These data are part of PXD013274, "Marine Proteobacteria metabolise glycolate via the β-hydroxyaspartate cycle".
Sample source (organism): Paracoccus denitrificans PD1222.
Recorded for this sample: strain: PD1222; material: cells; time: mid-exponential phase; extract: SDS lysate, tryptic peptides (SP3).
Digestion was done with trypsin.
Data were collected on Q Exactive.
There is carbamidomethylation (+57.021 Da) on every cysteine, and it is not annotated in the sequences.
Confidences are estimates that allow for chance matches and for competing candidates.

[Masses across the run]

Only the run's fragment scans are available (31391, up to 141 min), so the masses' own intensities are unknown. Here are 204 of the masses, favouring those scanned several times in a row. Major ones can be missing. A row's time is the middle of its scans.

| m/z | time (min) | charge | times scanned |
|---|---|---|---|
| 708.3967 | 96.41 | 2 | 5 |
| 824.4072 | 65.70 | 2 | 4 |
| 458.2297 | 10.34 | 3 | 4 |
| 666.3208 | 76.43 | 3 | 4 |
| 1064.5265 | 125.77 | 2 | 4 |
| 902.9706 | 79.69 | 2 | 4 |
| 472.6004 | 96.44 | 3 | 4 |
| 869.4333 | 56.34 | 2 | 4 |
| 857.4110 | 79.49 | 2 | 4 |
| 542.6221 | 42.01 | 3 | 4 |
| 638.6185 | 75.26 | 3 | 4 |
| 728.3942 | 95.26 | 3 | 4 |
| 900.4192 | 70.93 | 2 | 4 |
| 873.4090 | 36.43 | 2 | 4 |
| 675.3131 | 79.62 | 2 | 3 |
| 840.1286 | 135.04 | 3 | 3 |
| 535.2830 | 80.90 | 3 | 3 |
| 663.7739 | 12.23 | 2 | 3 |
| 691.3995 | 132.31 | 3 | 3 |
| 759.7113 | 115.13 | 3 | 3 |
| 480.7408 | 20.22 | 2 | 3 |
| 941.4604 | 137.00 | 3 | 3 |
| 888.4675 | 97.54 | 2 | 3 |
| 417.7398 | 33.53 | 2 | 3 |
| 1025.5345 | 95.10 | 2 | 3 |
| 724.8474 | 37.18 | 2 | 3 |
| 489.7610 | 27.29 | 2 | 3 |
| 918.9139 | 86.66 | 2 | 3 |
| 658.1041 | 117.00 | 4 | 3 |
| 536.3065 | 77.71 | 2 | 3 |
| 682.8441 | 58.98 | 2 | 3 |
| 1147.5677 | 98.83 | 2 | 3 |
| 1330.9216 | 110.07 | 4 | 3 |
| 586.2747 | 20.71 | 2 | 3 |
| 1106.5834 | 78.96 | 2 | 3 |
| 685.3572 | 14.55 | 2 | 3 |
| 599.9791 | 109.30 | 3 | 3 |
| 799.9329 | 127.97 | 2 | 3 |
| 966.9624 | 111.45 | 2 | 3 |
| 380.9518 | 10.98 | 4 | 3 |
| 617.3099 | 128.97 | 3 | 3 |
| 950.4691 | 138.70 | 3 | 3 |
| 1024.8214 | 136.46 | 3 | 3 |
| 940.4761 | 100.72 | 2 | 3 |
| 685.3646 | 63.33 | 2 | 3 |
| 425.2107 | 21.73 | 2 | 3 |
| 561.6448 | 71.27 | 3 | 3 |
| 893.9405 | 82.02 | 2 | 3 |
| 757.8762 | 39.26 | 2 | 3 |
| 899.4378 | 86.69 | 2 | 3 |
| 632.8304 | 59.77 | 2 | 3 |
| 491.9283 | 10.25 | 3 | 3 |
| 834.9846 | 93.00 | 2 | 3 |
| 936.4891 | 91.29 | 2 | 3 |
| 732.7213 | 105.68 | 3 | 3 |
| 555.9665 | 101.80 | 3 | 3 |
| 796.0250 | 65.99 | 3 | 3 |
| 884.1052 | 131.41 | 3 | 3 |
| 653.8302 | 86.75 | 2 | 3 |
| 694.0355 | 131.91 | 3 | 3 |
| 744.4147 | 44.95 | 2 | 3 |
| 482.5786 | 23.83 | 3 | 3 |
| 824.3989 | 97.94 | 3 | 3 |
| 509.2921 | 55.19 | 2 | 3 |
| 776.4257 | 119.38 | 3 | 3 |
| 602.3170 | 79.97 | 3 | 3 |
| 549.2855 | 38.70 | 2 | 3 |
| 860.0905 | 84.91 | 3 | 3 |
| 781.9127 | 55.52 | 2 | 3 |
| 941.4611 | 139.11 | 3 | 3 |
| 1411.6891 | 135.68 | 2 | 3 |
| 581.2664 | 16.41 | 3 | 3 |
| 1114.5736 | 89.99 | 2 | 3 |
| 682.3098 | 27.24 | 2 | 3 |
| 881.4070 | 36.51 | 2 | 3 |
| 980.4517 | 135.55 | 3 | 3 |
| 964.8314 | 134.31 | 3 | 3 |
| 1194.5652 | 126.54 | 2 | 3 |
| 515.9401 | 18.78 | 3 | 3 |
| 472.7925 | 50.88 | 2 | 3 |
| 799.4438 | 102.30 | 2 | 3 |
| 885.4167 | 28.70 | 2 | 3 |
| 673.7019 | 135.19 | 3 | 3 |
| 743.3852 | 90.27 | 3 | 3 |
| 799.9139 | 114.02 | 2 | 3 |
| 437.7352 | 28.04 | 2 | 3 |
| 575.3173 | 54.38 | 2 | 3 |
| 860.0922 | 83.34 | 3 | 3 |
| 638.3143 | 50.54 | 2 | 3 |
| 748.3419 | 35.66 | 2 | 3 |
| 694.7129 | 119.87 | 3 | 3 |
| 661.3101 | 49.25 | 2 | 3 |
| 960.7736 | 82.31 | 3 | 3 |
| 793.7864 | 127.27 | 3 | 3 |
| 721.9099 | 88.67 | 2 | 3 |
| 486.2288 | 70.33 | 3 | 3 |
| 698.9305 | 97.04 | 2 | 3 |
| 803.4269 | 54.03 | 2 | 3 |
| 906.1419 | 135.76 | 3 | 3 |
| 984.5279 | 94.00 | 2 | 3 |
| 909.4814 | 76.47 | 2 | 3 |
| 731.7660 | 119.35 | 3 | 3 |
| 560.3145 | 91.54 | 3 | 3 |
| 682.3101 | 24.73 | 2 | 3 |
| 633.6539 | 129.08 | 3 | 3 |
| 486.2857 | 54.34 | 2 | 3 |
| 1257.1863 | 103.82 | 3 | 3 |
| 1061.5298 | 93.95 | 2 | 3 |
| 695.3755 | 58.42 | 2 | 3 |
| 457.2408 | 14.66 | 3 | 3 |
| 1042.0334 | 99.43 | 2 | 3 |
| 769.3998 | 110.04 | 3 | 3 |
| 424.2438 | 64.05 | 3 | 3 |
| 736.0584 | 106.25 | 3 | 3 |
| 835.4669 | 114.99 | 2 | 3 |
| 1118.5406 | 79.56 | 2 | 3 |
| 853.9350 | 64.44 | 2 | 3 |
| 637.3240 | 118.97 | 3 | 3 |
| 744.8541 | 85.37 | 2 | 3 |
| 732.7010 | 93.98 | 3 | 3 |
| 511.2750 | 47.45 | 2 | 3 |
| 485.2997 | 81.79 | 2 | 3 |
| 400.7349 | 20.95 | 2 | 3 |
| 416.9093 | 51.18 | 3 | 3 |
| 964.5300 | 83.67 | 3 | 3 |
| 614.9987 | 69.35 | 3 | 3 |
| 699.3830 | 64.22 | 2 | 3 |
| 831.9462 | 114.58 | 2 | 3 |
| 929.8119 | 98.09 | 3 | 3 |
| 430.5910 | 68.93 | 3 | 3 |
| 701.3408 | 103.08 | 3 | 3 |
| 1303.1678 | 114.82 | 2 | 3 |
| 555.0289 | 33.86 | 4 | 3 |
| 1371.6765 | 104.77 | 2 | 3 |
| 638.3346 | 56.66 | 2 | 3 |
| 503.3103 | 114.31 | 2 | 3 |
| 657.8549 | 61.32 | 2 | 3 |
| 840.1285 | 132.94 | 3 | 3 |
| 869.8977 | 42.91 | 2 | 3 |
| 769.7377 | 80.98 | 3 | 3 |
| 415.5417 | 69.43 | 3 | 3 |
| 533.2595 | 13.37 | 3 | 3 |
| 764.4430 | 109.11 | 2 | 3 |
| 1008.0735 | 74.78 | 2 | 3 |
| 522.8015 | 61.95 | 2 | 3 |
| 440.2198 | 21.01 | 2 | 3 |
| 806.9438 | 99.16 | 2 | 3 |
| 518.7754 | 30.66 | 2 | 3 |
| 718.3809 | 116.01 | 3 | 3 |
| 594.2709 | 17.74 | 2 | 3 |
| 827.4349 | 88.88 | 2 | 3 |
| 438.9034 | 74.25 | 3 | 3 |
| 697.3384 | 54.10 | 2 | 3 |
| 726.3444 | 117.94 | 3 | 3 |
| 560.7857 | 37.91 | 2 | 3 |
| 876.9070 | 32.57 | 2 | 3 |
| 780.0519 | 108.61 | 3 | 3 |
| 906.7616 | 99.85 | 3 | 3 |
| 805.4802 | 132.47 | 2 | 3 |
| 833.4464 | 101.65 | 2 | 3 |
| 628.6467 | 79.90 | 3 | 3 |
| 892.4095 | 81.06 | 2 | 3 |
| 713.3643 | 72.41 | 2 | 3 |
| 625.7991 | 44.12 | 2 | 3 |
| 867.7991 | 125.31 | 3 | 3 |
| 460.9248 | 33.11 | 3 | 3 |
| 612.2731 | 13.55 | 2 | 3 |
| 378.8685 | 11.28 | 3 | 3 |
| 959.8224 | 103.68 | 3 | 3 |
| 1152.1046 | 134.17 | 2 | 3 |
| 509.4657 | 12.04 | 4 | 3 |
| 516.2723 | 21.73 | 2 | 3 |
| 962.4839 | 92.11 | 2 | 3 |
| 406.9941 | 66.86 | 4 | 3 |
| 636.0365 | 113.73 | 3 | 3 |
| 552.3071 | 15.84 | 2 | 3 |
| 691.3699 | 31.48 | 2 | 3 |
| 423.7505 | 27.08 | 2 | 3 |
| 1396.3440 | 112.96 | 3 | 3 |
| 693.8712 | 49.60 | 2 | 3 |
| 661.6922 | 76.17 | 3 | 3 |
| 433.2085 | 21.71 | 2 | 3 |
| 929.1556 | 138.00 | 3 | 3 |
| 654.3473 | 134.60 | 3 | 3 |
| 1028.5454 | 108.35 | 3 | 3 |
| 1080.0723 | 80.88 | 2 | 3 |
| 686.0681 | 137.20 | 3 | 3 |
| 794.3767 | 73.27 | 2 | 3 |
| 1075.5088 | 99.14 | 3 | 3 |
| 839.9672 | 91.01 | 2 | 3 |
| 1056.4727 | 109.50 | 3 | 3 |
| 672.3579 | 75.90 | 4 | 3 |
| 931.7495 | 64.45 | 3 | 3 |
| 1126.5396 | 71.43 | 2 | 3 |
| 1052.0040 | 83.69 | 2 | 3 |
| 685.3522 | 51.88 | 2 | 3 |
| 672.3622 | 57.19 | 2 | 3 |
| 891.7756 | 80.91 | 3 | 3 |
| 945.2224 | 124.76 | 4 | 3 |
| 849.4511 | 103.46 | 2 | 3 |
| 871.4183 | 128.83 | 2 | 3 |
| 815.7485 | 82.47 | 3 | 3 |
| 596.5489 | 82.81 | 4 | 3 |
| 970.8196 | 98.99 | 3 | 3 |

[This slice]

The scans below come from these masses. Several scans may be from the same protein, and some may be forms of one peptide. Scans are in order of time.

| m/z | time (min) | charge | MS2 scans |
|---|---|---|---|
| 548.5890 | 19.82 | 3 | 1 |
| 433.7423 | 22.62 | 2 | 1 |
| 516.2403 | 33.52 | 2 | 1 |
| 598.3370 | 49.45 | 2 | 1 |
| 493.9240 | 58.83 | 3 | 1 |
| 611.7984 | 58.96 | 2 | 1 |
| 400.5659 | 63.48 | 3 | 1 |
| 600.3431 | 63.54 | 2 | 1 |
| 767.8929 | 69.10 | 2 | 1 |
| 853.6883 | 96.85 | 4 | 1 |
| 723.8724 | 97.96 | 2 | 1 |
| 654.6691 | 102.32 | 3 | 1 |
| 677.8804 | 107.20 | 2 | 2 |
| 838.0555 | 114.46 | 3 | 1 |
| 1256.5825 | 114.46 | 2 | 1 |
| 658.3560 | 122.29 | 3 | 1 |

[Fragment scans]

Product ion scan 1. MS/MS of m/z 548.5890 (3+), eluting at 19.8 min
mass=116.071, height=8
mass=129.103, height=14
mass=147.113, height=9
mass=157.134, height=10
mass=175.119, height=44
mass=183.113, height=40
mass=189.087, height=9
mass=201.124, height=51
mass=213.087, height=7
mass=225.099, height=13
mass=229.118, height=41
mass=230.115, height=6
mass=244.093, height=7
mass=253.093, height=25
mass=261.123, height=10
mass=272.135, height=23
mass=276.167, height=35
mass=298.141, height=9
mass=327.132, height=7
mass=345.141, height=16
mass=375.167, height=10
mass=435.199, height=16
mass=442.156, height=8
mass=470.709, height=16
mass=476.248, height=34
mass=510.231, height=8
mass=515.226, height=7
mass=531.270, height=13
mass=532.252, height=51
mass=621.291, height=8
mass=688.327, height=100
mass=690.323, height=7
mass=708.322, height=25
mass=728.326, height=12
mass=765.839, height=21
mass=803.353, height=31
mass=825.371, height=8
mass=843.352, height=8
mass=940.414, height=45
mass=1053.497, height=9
First choice: LDSSSTIHDPDAETR
Confidence in the match: 99%
Also possible: n/a
Source protein: Acetyl-CoA hydrolase (Pden_4309, A1BA29)
Marked peaks: y1 (175.119), y2 (276.167), y4 (476.248), y6 (688.327), y7 (803.353), y8 (940.414), y8^2 (470.709), y11^2 (621.291), y13^2 (708.322), y14^2 (765.839), b2 (229.118), y4-NH3^2 (230.115), b3-H2O (298.141), a2 (201.124), internal-ST (189.087), internal-DP (213.087), internal-HD-CO (225.099), internal-HD (253.093)

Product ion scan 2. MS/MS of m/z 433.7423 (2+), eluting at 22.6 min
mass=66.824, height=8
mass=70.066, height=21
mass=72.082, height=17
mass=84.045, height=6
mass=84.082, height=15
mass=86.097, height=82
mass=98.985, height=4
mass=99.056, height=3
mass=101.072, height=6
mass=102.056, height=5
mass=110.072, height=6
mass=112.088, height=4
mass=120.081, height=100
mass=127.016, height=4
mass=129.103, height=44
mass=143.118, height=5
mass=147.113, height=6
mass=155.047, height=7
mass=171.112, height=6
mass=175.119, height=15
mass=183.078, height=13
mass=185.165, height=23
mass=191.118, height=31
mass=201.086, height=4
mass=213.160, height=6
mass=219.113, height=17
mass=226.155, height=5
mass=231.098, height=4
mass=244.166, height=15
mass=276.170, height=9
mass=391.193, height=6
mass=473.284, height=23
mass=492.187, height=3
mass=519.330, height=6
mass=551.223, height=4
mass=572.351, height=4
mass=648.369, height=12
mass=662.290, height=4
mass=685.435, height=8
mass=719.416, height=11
First choice: FAEFKPK
Confidence in the match: 99%
Also possible: n/a
Source protein: Acetyl-CoA hydrolase (Pden_4309, A1BA29)
Marked peaks: y1 (147.113), y2 (244.166), y4 (519.330), y5 (648.369), y6 (719.416), b2 (219.113), y1-H2O (129.103), y2-H2O (226.155), a2 (191.118), immonium P (70.066), immonium E-H2O (84.045), immonium K-NH3 (84.082), immonium E (102.056), immonium F (120.081)

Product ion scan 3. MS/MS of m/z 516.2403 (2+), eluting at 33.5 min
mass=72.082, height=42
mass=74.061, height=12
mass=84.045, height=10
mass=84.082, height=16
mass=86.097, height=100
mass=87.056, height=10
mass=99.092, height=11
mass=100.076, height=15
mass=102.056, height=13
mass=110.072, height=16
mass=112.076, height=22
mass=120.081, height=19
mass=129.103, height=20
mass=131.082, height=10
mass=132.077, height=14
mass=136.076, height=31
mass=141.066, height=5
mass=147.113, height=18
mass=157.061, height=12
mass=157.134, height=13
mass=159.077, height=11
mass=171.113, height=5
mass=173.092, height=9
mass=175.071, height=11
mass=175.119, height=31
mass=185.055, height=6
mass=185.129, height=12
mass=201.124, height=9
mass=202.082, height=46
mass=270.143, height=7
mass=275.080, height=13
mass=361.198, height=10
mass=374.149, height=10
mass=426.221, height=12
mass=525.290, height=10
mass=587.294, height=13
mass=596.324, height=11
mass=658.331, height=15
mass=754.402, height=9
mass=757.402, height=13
First choice: NCVAPEWR
Confidence in the match: 99%
Also possible: n/a
Source protein: Acetyl-CoA hydrolase (Pden_4309, A1BA29)
Marked peaks: y1 (175.119), y2 (361.198), y4 (587.294), y5 (658.331), y6 (757.402), b2 (275.080), b3 (374.149), a1 (87.056), immonium V (72.082), immonium E-H2O (84.045), immonium E (102.056)

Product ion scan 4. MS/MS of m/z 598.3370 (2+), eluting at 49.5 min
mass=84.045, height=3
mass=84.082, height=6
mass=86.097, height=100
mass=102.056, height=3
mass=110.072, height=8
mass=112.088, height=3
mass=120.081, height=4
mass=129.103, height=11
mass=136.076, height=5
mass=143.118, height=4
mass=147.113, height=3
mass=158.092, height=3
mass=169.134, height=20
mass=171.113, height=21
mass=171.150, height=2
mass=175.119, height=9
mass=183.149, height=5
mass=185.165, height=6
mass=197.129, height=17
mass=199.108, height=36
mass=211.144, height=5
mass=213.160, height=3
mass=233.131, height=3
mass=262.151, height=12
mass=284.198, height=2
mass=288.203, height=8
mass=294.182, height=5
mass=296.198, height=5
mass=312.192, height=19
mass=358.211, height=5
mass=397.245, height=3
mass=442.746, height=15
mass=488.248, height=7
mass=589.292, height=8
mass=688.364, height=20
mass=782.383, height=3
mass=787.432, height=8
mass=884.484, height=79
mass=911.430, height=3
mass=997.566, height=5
First choice: TPIPVVTPESR
Confidence in the match: 99%
Also possible: n/a
Source protein: Acetyl-CoA hydrolase (Pden_4309, A1BA29)
Marked peaks: y1 (175.119), y2 (262.151), y4 (488.248), y5 (589.292), y6 (688.364), y7 (787.432), y8 (884.484), y8^2 (442.746), y9 (997.566), b2 (199.108), b3 (312.192), y1-NH3 (158.092), b3-H2O (294.182), a2 (171.113), a3 (284.198), internal-PV-CO (169.134), internal-PI-CO (183.149), internal-PV (197.129), internal-PI (211.144), internal-PVV (296.198), internal-PVVT (397.245), immonium E-H2O (84.045), immonium L/I (86.097), immonium E (102.056), immonium R-NH3 (112.088)

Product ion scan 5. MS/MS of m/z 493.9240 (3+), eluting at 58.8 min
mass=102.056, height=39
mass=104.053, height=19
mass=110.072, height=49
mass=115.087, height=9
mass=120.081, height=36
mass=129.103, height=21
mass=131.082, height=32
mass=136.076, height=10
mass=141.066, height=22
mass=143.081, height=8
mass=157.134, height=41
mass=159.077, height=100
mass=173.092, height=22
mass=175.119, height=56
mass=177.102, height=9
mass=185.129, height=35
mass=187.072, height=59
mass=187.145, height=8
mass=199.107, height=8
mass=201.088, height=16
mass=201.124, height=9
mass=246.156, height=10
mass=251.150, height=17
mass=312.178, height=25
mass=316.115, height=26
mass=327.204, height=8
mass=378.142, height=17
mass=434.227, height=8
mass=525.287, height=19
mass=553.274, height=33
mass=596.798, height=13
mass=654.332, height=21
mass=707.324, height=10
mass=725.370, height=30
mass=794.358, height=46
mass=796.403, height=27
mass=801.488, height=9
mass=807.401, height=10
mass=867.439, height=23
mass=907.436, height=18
First choice: DAELALAAAEAAHAR
Confidence in the match: 99%
Also possible: n/a
Source protein: Secretion protein HlyD family protein (Pden_5057, A1BC73)
Marked peaks: y1 (175.119), y2 (246.156), y5 (525.287), y6 (654.332), y7 (725.370), y8 (796.403), y9 (867.439), y9^2 (434.227), b2 (187.072), b3 (316.115), a2 (159.077), internal-AA-CO (115.087), internal-AA (143.081), internal-LA-CO (157.134), internal-AE-CO (173.092), internal-LA (185.129), internal-AE (201.088), internal-ALAA (327.204), immonium E (102.056), immonium H (110.072)

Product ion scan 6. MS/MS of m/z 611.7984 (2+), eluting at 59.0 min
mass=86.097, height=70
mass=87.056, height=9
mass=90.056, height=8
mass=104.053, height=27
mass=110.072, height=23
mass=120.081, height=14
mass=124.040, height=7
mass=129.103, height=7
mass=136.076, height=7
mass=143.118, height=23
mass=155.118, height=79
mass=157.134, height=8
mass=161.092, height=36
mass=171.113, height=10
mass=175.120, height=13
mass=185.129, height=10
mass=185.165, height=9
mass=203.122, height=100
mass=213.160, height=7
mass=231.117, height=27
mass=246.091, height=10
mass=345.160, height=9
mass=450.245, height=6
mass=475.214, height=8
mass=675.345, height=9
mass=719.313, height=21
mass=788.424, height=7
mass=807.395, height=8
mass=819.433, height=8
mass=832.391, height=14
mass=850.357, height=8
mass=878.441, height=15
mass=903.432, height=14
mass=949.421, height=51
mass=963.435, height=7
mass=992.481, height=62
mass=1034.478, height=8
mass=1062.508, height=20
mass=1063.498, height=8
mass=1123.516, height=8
First choice: VMNADRFDLAA
Confidence in the match: 99%
Also possible: n/a
Source protein: Catalase-peroxidase (katG, A1B4Z0)
Marked peaks: y1 (90.056), y2 (161.092), y7 (807.395), y8 (878.441), y9 (992.481), y10 (1123.516), b2 (231.117), b3 (345.160), b8 (949.421), b8^2 (475.214), b9 (1062.508), y6-NH3 (675.345), a2 (203.122), internal-LA-CO (157.134), internal-LA (185.129), internal-MN (246.091), immonium L/I (86.097), immonium N (87.056), immonium M (104.053), immonium F (120.081)

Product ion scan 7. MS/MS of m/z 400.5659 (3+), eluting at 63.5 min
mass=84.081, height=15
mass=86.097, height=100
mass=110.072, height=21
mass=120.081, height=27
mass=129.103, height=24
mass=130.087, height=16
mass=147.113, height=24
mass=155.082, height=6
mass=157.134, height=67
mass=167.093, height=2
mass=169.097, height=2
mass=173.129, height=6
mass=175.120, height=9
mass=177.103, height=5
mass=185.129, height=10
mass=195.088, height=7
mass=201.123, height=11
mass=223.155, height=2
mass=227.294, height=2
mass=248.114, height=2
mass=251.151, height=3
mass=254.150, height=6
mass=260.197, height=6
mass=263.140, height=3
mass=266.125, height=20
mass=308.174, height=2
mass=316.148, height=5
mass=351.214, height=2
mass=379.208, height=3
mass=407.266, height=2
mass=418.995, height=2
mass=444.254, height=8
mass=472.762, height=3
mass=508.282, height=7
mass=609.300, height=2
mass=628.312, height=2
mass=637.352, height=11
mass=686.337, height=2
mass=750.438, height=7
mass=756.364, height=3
First choice: AIAGHLTEFLK
Confidence in the match: 99%
Also possible: n/a
Source protein: Acetyl-CoA hydrolase (Pden_4309, A1BA29)
Marked peaks: y1 (147.113), y2 (260.197), y3 (407.266), y5 (637.352), y6 (750.438), y7^2 (444.254), y8^2 (472.762), y9^2 (508.282), b2 (185.129), y1-H2O (129.103), y1-NH3 (130.087), a2 (157.134), internal-GH-CO (167.093), internal-GH (195.088), internal-HL-CO (223.155), internal-HL (251.151), internal-AGH (266.125), internal-GHL (308.174), internal-IAGH (379.208), immonium K-NH3 (84.081), immonium L/I (86.097), immonium H (110.072), immonium F (120.081)

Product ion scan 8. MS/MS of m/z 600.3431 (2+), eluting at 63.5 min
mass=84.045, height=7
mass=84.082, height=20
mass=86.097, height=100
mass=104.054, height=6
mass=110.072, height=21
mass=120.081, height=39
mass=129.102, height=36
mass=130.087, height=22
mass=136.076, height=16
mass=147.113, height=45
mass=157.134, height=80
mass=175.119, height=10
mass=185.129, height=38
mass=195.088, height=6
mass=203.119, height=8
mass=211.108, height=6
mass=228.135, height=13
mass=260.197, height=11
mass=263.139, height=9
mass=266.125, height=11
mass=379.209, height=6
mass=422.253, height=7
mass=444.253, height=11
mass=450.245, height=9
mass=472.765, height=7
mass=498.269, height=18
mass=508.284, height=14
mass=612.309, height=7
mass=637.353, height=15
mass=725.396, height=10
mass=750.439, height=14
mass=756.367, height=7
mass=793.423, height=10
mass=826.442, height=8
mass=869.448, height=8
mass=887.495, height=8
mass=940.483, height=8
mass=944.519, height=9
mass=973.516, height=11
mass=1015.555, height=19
Same neutral mass as scan 7, at another charge and at about the same time. Shared peaks include that scan's b2, y1, y2, y5, y6, y7^2, y8^2 and y9^2.
First choice: AIAGHLTEFLK
Confidence in the match: 99%
Also possible: n/a
Source protein: Acetyl-CoA hydrolase (Pden_4309, A1BA29)
Marked peaks: y1 (147.113), y2 (260.197), y5 (637.353), y6 (750.439), y7 (887.495), y7^2 (444.253), y8 (944.519), y8^2 (472.765), y9 (1015.555), y9^2 (508.284), b2 (185.129), b5 (450.245), b8 (793.423), b9 (940.483), y1-H2O (129.102), y1-NH3 (130.087), a2 (157.134), a5 (422.253), internal-GH (195.088), internal-AGH (266.125), internal-IAGH (379.209), immonium E-H2O (84.045), immonium K-NH3 (84.082), immonium L/I (86.097), immonium H (110.072), immonium F (120.081)
Probably mixed in: INFTLNPPER [z=2] - y1 (175.119), b2 (228.135), y4 (498.269), y5 (612.309), y6 (725.396), y7 (826.442), y8 (973.516)

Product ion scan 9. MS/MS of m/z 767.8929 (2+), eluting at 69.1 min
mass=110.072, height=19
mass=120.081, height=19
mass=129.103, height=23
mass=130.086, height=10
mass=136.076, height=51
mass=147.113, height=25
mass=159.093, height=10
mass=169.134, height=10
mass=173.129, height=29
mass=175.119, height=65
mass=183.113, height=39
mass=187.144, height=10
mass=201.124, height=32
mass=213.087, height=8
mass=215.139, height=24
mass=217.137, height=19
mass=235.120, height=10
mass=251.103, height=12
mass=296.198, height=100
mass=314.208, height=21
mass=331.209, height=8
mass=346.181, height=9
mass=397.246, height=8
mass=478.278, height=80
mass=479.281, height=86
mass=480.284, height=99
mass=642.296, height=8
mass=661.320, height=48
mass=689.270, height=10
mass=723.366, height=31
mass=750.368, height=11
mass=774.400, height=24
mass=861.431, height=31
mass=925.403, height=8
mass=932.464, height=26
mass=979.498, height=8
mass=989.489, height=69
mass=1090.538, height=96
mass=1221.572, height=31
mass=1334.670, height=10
First choice: VTLMTGASLGNDLDK
Confidence in the match: 99%
Also possible: n/a
Source protein: Acetyl-CoA hydrolase (Pden_4309, A1BA29)
Marked peaks: y1 (147.113), y6 (661.320), y7 (774.400), y8 (861.431), y9 (932.464), y10 (989.489), y11 (1090.538), y12 (1221.572), y13 (1334.670), b2 (201.124), b3 (314.208), y1-H2O (129.103), y1-NH3 (130.086), b2-H2O (183.113), b3-H2O (296.198), a2 (173.129), internal-TL-CO (187.144), internal-TL (215.139), internal-TLM (346.181)

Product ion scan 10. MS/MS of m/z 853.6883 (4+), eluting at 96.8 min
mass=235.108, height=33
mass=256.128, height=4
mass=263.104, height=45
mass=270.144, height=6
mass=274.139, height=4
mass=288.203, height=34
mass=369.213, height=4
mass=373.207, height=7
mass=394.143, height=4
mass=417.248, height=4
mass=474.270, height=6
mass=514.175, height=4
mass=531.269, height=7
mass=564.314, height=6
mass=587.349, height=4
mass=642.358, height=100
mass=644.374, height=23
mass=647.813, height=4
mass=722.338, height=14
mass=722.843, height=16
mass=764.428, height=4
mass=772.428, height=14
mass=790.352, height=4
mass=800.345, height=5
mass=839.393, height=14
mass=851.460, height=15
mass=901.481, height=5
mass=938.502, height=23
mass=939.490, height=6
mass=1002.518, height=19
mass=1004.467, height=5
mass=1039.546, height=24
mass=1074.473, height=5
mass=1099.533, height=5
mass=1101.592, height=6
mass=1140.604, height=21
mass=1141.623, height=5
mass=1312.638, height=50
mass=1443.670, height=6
First choice: ISSVVPMVSHVDHTEHDVDILVTEQGLADLR
Confidence in the match: 90%
Also possible: n/a
Source protein: Acetyl-CoA hydrolase (Pden_4309, A1BA29)
Marked peaks: y2 (288.203), y4 (474.270), y5 (587.349), y6 (644.374), y7 (772.428), y8 (901.481), y9 (1002.518), y10 (1101.592), b20^2 (1099.533), b3-H2O (270.144), b4-H2O (369.213), internal-SSV-H2O (256.128), internal-SSV (274.139), internal-SSVV (373.207)
Probably mixed in: DFMDGTTSSSLFELR [z=2] - b2 (263.104), b3 (394.143), y3 (417.248), y4 (564.314), y6 (764.428), y7 (851.460), y8 (938.502), y9 (1039.546), y12 (1312.638)

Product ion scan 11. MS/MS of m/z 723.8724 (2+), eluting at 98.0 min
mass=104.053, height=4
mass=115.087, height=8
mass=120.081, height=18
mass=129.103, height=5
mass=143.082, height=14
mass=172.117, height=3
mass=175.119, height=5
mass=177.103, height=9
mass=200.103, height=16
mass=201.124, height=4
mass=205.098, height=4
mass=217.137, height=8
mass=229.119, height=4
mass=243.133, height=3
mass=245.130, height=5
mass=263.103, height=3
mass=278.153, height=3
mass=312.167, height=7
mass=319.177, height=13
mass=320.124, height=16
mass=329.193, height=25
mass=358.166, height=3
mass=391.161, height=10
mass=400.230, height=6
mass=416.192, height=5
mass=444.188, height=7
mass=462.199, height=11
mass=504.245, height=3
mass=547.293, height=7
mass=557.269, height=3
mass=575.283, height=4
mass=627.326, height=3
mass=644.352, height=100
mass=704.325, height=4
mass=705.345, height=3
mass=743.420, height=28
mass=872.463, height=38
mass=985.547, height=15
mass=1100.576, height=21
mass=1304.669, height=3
First choice: AAGFDIEVPFAPGR
Confidence in the match: 99%
Also possible: n/a
Source protein: Catalase-peroxidase (katG, A1B4Z0)
Marked peaks: y1 (175.119), y3 (329.193), y4 (400.230), y6 (644.352), y7 (743.420), y8 (872.463), y9 (985.547), y10 (1100.576), y12 (1304.669), b2 (143.082), b3 (200.103), b5 (462.199), b6 (575.283), b7 (704.325), y3-NH3 (312.167), y6-NH3 (627.326), b5-H2O (444.188), b6-H2O (557.269), a2 (115.087), internal-GF-CO (177.103), internal-DI-CO (201.124), internal-GF (205.098), internal-DI (229.119), internal-IE (243.133), internal-PF (245.130), internal-FD (263.103), internal-GFD (320.124), internal-AGFD (391.161), immonium F (120.081)

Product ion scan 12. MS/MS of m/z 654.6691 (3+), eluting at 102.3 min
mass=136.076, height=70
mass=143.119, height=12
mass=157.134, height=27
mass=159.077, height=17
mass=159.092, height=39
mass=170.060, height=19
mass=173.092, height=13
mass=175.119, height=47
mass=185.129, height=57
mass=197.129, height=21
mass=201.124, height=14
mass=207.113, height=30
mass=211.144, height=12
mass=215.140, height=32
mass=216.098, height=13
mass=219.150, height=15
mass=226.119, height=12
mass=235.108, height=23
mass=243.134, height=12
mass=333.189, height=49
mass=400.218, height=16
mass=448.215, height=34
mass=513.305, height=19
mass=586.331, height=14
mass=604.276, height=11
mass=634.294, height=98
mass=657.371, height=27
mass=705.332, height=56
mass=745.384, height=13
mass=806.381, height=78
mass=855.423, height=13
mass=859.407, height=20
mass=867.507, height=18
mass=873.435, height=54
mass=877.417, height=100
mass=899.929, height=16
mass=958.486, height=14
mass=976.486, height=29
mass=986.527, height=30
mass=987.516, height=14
First choice: IAASGLSASDLVATAWDSAR
Confidence in the match: 99%
Also possible: n/a
Source protein: Catalase-peroxidase (katG, A1B4Z0)
Marked peaks: y1 (175.119), y3 (333.189), y4 (448.215), y5 (634.294), y6 (705.332), y7 (806.381), y8 (877.417), y9 (976.486), b2 (185.129), b5 (400.218), b6 (513.305), b10 (873.435), y4-NH3^2 (216.098), y8-H2O (859.407), b10-H2O (855.423), a2 (157.134), internal-AS (159.077), internal-AT (173.092), internal-LS (201.124), immonium W (159.092)

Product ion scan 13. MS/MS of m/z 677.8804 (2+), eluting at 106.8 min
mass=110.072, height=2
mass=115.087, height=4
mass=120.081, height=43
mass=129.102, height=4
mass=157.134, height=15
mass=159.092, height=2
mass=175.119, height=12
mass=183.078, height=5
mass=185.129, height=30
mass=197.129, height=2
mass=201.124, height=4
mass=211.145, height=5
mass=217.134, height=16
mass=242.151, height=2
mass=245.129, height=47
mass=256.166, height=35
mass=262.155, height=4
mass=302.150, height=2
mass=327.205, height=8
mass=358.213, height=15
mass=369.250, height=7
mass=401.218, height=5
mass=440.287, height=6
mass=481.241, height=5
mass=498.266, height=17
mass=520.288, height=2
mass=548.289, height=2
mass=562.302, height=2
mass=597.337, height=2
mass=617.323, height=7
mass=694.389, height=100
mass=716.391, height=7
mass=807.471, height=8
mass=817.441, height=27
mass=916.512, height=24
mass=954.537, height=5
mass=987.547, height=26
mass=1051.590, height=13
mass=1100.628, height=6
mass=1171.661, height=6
First choice: VGFPFIPVPPER
Confidence in the match: 99%
Also possible: n/a
Source protein: Acetyl-CoA hydrolase (Pden_4309, A1BA29)
Marked peaks: y1 (175.119), y4 (498.266), y5 (597.337), y6 (694.389), y7 (807.471), b4 (401.218), b5 (548.289), b9 (954.537), b10 (1051.590), y4-NH3 (481.241), a2 (129.102), a5 (520.288), internal-PV (197.129), internal-IP (211.145), internal-FP-CO (217.134), internal-FP (245.129), internal-GFP (302.150), internal-PFI (358.213), immonium F (120.081)
Probably mixed in: ALALAVTVEELAR [z=2] - b2 (185.129), b3 (256.166), b4 (369.250), b5 (440.287), y5 (617.323), y6 (716.391), y7 (817.441), y8 (916.512), y9 (987.547), y10 (1100.628), y11 (1171.661)

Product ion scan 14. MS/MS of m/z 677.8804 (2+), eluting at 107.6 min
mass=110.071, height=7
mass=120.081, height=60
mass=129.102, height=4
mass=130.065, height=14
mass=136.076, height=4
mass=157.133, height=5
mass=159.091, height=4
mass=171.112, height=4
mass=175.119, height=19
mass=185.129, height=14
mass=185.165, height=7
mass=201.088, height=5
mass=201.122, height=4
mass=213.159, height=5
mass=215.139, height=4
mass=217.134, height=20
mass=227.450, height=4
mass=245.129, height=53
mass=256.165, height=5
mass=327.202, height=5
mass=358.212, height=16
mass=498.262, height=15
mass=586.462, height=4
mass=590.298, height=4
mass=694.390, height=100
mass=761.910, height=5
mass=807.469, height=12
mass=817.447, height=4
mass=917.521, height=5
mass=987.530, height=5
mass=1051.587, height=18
Same precursor as scan 13. Recurring here: scan 13's b10, y1, y4, y6 and y7.
First choice: VGFPFIPVPPER
Confidence in the match: 90%
Also possible: n/a
Source protein: Acetyl-CoA hydrolase (Pden_4309, A1BA29)
Marked peaks: y1 (175.119), y4 (498.262), y6 (694.390), y7 (807.469), b10 (1051.587), a2 (129.102), internal-FP-CO (217.134), internal-FP (245.129), internal-PFI (358.212), immonium F (120.081)

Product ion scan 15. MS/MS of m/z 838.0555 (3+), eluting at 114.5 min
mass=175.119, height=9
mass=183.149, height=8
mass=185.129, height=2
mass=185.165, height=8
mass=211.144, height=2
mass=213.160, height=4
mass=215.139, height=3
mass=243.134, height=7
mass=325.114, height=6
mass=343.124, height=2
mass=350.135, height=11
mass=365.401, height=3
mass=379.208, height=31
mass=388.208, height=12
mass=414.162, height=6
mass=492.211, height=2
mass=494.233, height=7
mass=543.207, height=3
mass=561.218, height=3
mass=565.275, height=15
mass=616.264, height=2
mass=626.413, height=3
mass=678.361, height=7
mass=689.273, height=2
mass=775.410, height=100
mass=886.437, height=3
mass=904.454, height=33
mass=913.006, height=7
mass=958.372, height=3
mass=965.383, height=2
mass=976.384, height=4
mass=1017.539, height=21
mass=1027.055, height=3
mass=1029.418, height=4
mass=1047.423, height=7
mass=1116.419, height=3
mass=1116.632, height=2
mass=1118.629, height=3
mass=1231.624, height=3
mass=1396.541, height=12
First choice: GDSTAEQTDAASFDVLEPLADGFR
Confidence in the match: 99%
Also possible: n/a
Source protein: Catalase-peroxidase (katG, A1B4Z0)
Marked peaks: y1 (175.119), y3 (379.208), y4 (494.233), y5 (565.275), y6 (678.361), y7 (775.410), y7^2 (388.208), y8 (904.454), y9 (1017.539), y11 (1231.624), b6 (561.218), b7 (689.273), b10 (976.384), b11 (1047.423), b14 (1396.541), y8-H2O (886.437), b4-H2O (343.124), b5-H2O (414.162), b6-H2O (543.207), b10-H2O (958.372), b11-H2O (1029.418), internal-PL-CO (183.149), internal-LA (185.129), internal-VL-CO (185.165), internal-PL (211.144), internal-VL (213.160), internal-LE-CO (215.139), internal-LE (243.134), internal-SFD (350.135)

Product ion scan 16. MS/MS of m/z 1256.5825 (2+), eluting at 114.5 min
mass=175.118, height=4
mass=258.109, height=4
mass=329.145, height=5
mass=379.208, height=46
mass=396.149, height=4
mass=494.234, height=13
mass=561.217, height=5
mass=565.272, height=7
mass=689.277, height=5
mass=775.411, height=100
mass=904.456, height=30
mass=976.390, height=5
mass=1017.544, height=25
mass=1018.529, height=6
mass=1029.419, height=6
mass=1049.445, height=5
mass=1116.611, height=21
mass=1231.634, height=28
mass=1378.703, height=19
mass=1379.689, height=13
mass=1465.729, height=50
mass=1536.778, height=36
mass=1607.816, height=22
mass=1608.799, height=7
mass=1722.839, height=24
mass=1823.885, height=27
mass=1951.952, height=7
Same neutral mass as scan 15, at another charge and at about the same time. Shared peaks include scan 15's y1, y3, y4, y5, y7, y8, y9 and y11.
First choice: GDSTAEQTDAASFDVLEPLADGFR
Confidence in the match: 99%
Also possible: n/a
Source protein: Catalase-peroxidase (katG, A1B4Z0)
Marked peaks: y1 (175.118), y3 (379.208), y4 (494.234), y5 (565.272), y7 (775.411), y8 (904.456), y9 (1017.544), y10 (1116.611), y11 (1231.634), y12 (1378.703), y13 (1465.729), y14 (1536.778), y15 (1607.816), y16 (1722.839), y17 (1823.885), y18 (1951.952), b6 (561.217), b7 (689.277), b10 (976.390), b11-H2O (1029.419), internal-EQ (258.109), internal-AEQ (329.145)

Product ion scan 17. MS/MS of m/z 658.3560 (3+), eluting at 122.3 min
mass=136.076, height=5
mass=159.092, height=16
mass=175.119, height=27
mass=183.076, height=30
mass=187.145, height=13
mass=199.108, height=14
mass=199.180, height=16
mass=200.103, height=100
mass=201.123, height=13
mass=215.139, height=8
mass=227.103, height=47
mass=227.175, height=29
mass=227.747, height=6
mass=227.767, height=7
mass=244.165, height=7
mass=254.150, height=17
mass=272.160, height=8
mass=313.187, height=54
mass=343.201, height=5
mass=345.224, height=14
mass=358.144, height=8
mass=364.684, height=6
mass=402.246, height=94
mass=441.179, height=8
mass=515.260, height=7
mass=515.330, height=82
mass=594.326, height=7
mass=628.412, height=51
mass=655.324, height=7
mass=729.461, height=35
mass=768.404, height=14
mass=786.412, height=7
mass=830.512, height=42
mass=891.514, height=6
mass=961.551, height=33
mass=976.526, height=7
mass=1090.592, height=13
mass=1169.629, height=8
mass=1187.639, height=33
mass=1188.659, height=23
First choice: AQLMGLTAPEMTTLIGGLR
Confidence in the match: 99%
Also possible: n/a
Source protein: Catalase-peroxidase (katG, A1B4Z0)
Marked peaks: y1 (175.119), y3 (345.224), y4 (402.246), y5 (515.330), y6 (628.412), y7 (729.461), y8 (830.512), y9 (961.551), y10 (1090.592), y11 (1187.639), y11^2 (594.326), b2 (200.103), b3 (313.187), b8 (786.412), y11-H2O (1169.629), b2-NH3 (183.076), b8-H2O (768.404), internal-LT-CO (187.145), internal-PE-CO (199.108), internal-LI-CO (199.180), internal-LT (215.139), internal-PE (227.103), internal-LI (227.175), internal-GLT-H2O (254.150), internal-GLT (272.160), internal-PEM (358.144)

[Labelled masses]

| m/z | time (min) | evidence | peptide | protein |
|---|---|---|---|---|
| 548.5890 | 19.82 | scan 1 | LDSSSTIHDPDAETR | Acetyl-CoA hydrolase (A1BA29) |
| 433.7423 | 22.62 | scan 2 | FAEFKPK | Acetyl-CoA hydrolase (A1BA29) |
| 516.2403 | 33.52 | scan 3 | NCVAPEWR | Acetyl-CoA hydrolase (A1BA29) |
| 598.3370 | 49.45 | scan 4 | TPIPVVTPESR | Acetyl-CoA hydrolase (A1BA29) |
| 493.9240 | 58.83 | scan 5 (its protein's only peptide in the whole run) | DAELALAAAEAAHAR | Secretion protein HlyD family protein (A1BC73) (rests on one peptide) |
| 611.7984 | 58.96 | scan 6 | VMNADRFDLAA | katG |
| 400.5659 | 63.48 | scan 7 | AIAGHLTEFLK | Acetyl-CoA hydrolase (A1BA29) |
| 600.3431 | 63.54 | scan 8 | AIAGHLTEFLK | Acetyl-CoA hydrolase (A1BA29) |
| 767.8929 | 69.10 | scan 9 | VTLMTGASLGNDLDK | Acetyl-CoA hydrolase (A1BA29) |
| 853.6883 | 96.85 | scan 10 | ISSVVPMVSHVDHTEHDVDILVTEQGLADLR | Acetyl-CoA hydrolase (A1BA29) |
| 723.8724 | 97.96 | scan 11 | AAGFDIEVPFAPGR | katG |
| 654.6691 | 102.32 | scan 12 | IAASGLSASDLVATAWDSAR | katG |
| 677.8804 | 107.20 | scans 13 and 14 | VGFPFIPVPPER | Acetyl-CoA hydrolase (A1BA29) |
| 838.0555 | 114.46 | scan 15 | GDSTAEQTDAASFDVLEPLADGFR | katG |
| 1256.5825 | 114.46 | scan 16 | GDSTAEQTDAASFDVLEPLADGFR | katG |
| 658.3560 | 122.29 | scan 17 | AQLMGLTAPEMTTLIGGLR | katG |

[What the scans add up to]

- Scans 1, 2, 3, 4, 7, 8, 9, 10, 13 and 14: 8 peptides of Acetyl-CoA hydrolase (Pden_4309, A1BA29). These scans cover residues 63-77, 191-213, 223-248, 328-334, 409-439 and 453-460 of its 500 residues.
- Scans 6, 11, 12, 15, 16 and 17: 5 peptides of Catalase-peroxidase (katG, A1B4Z0). These scans cover residues 456-475, 543-580, 599-617 and 715-725 of its 725 residues.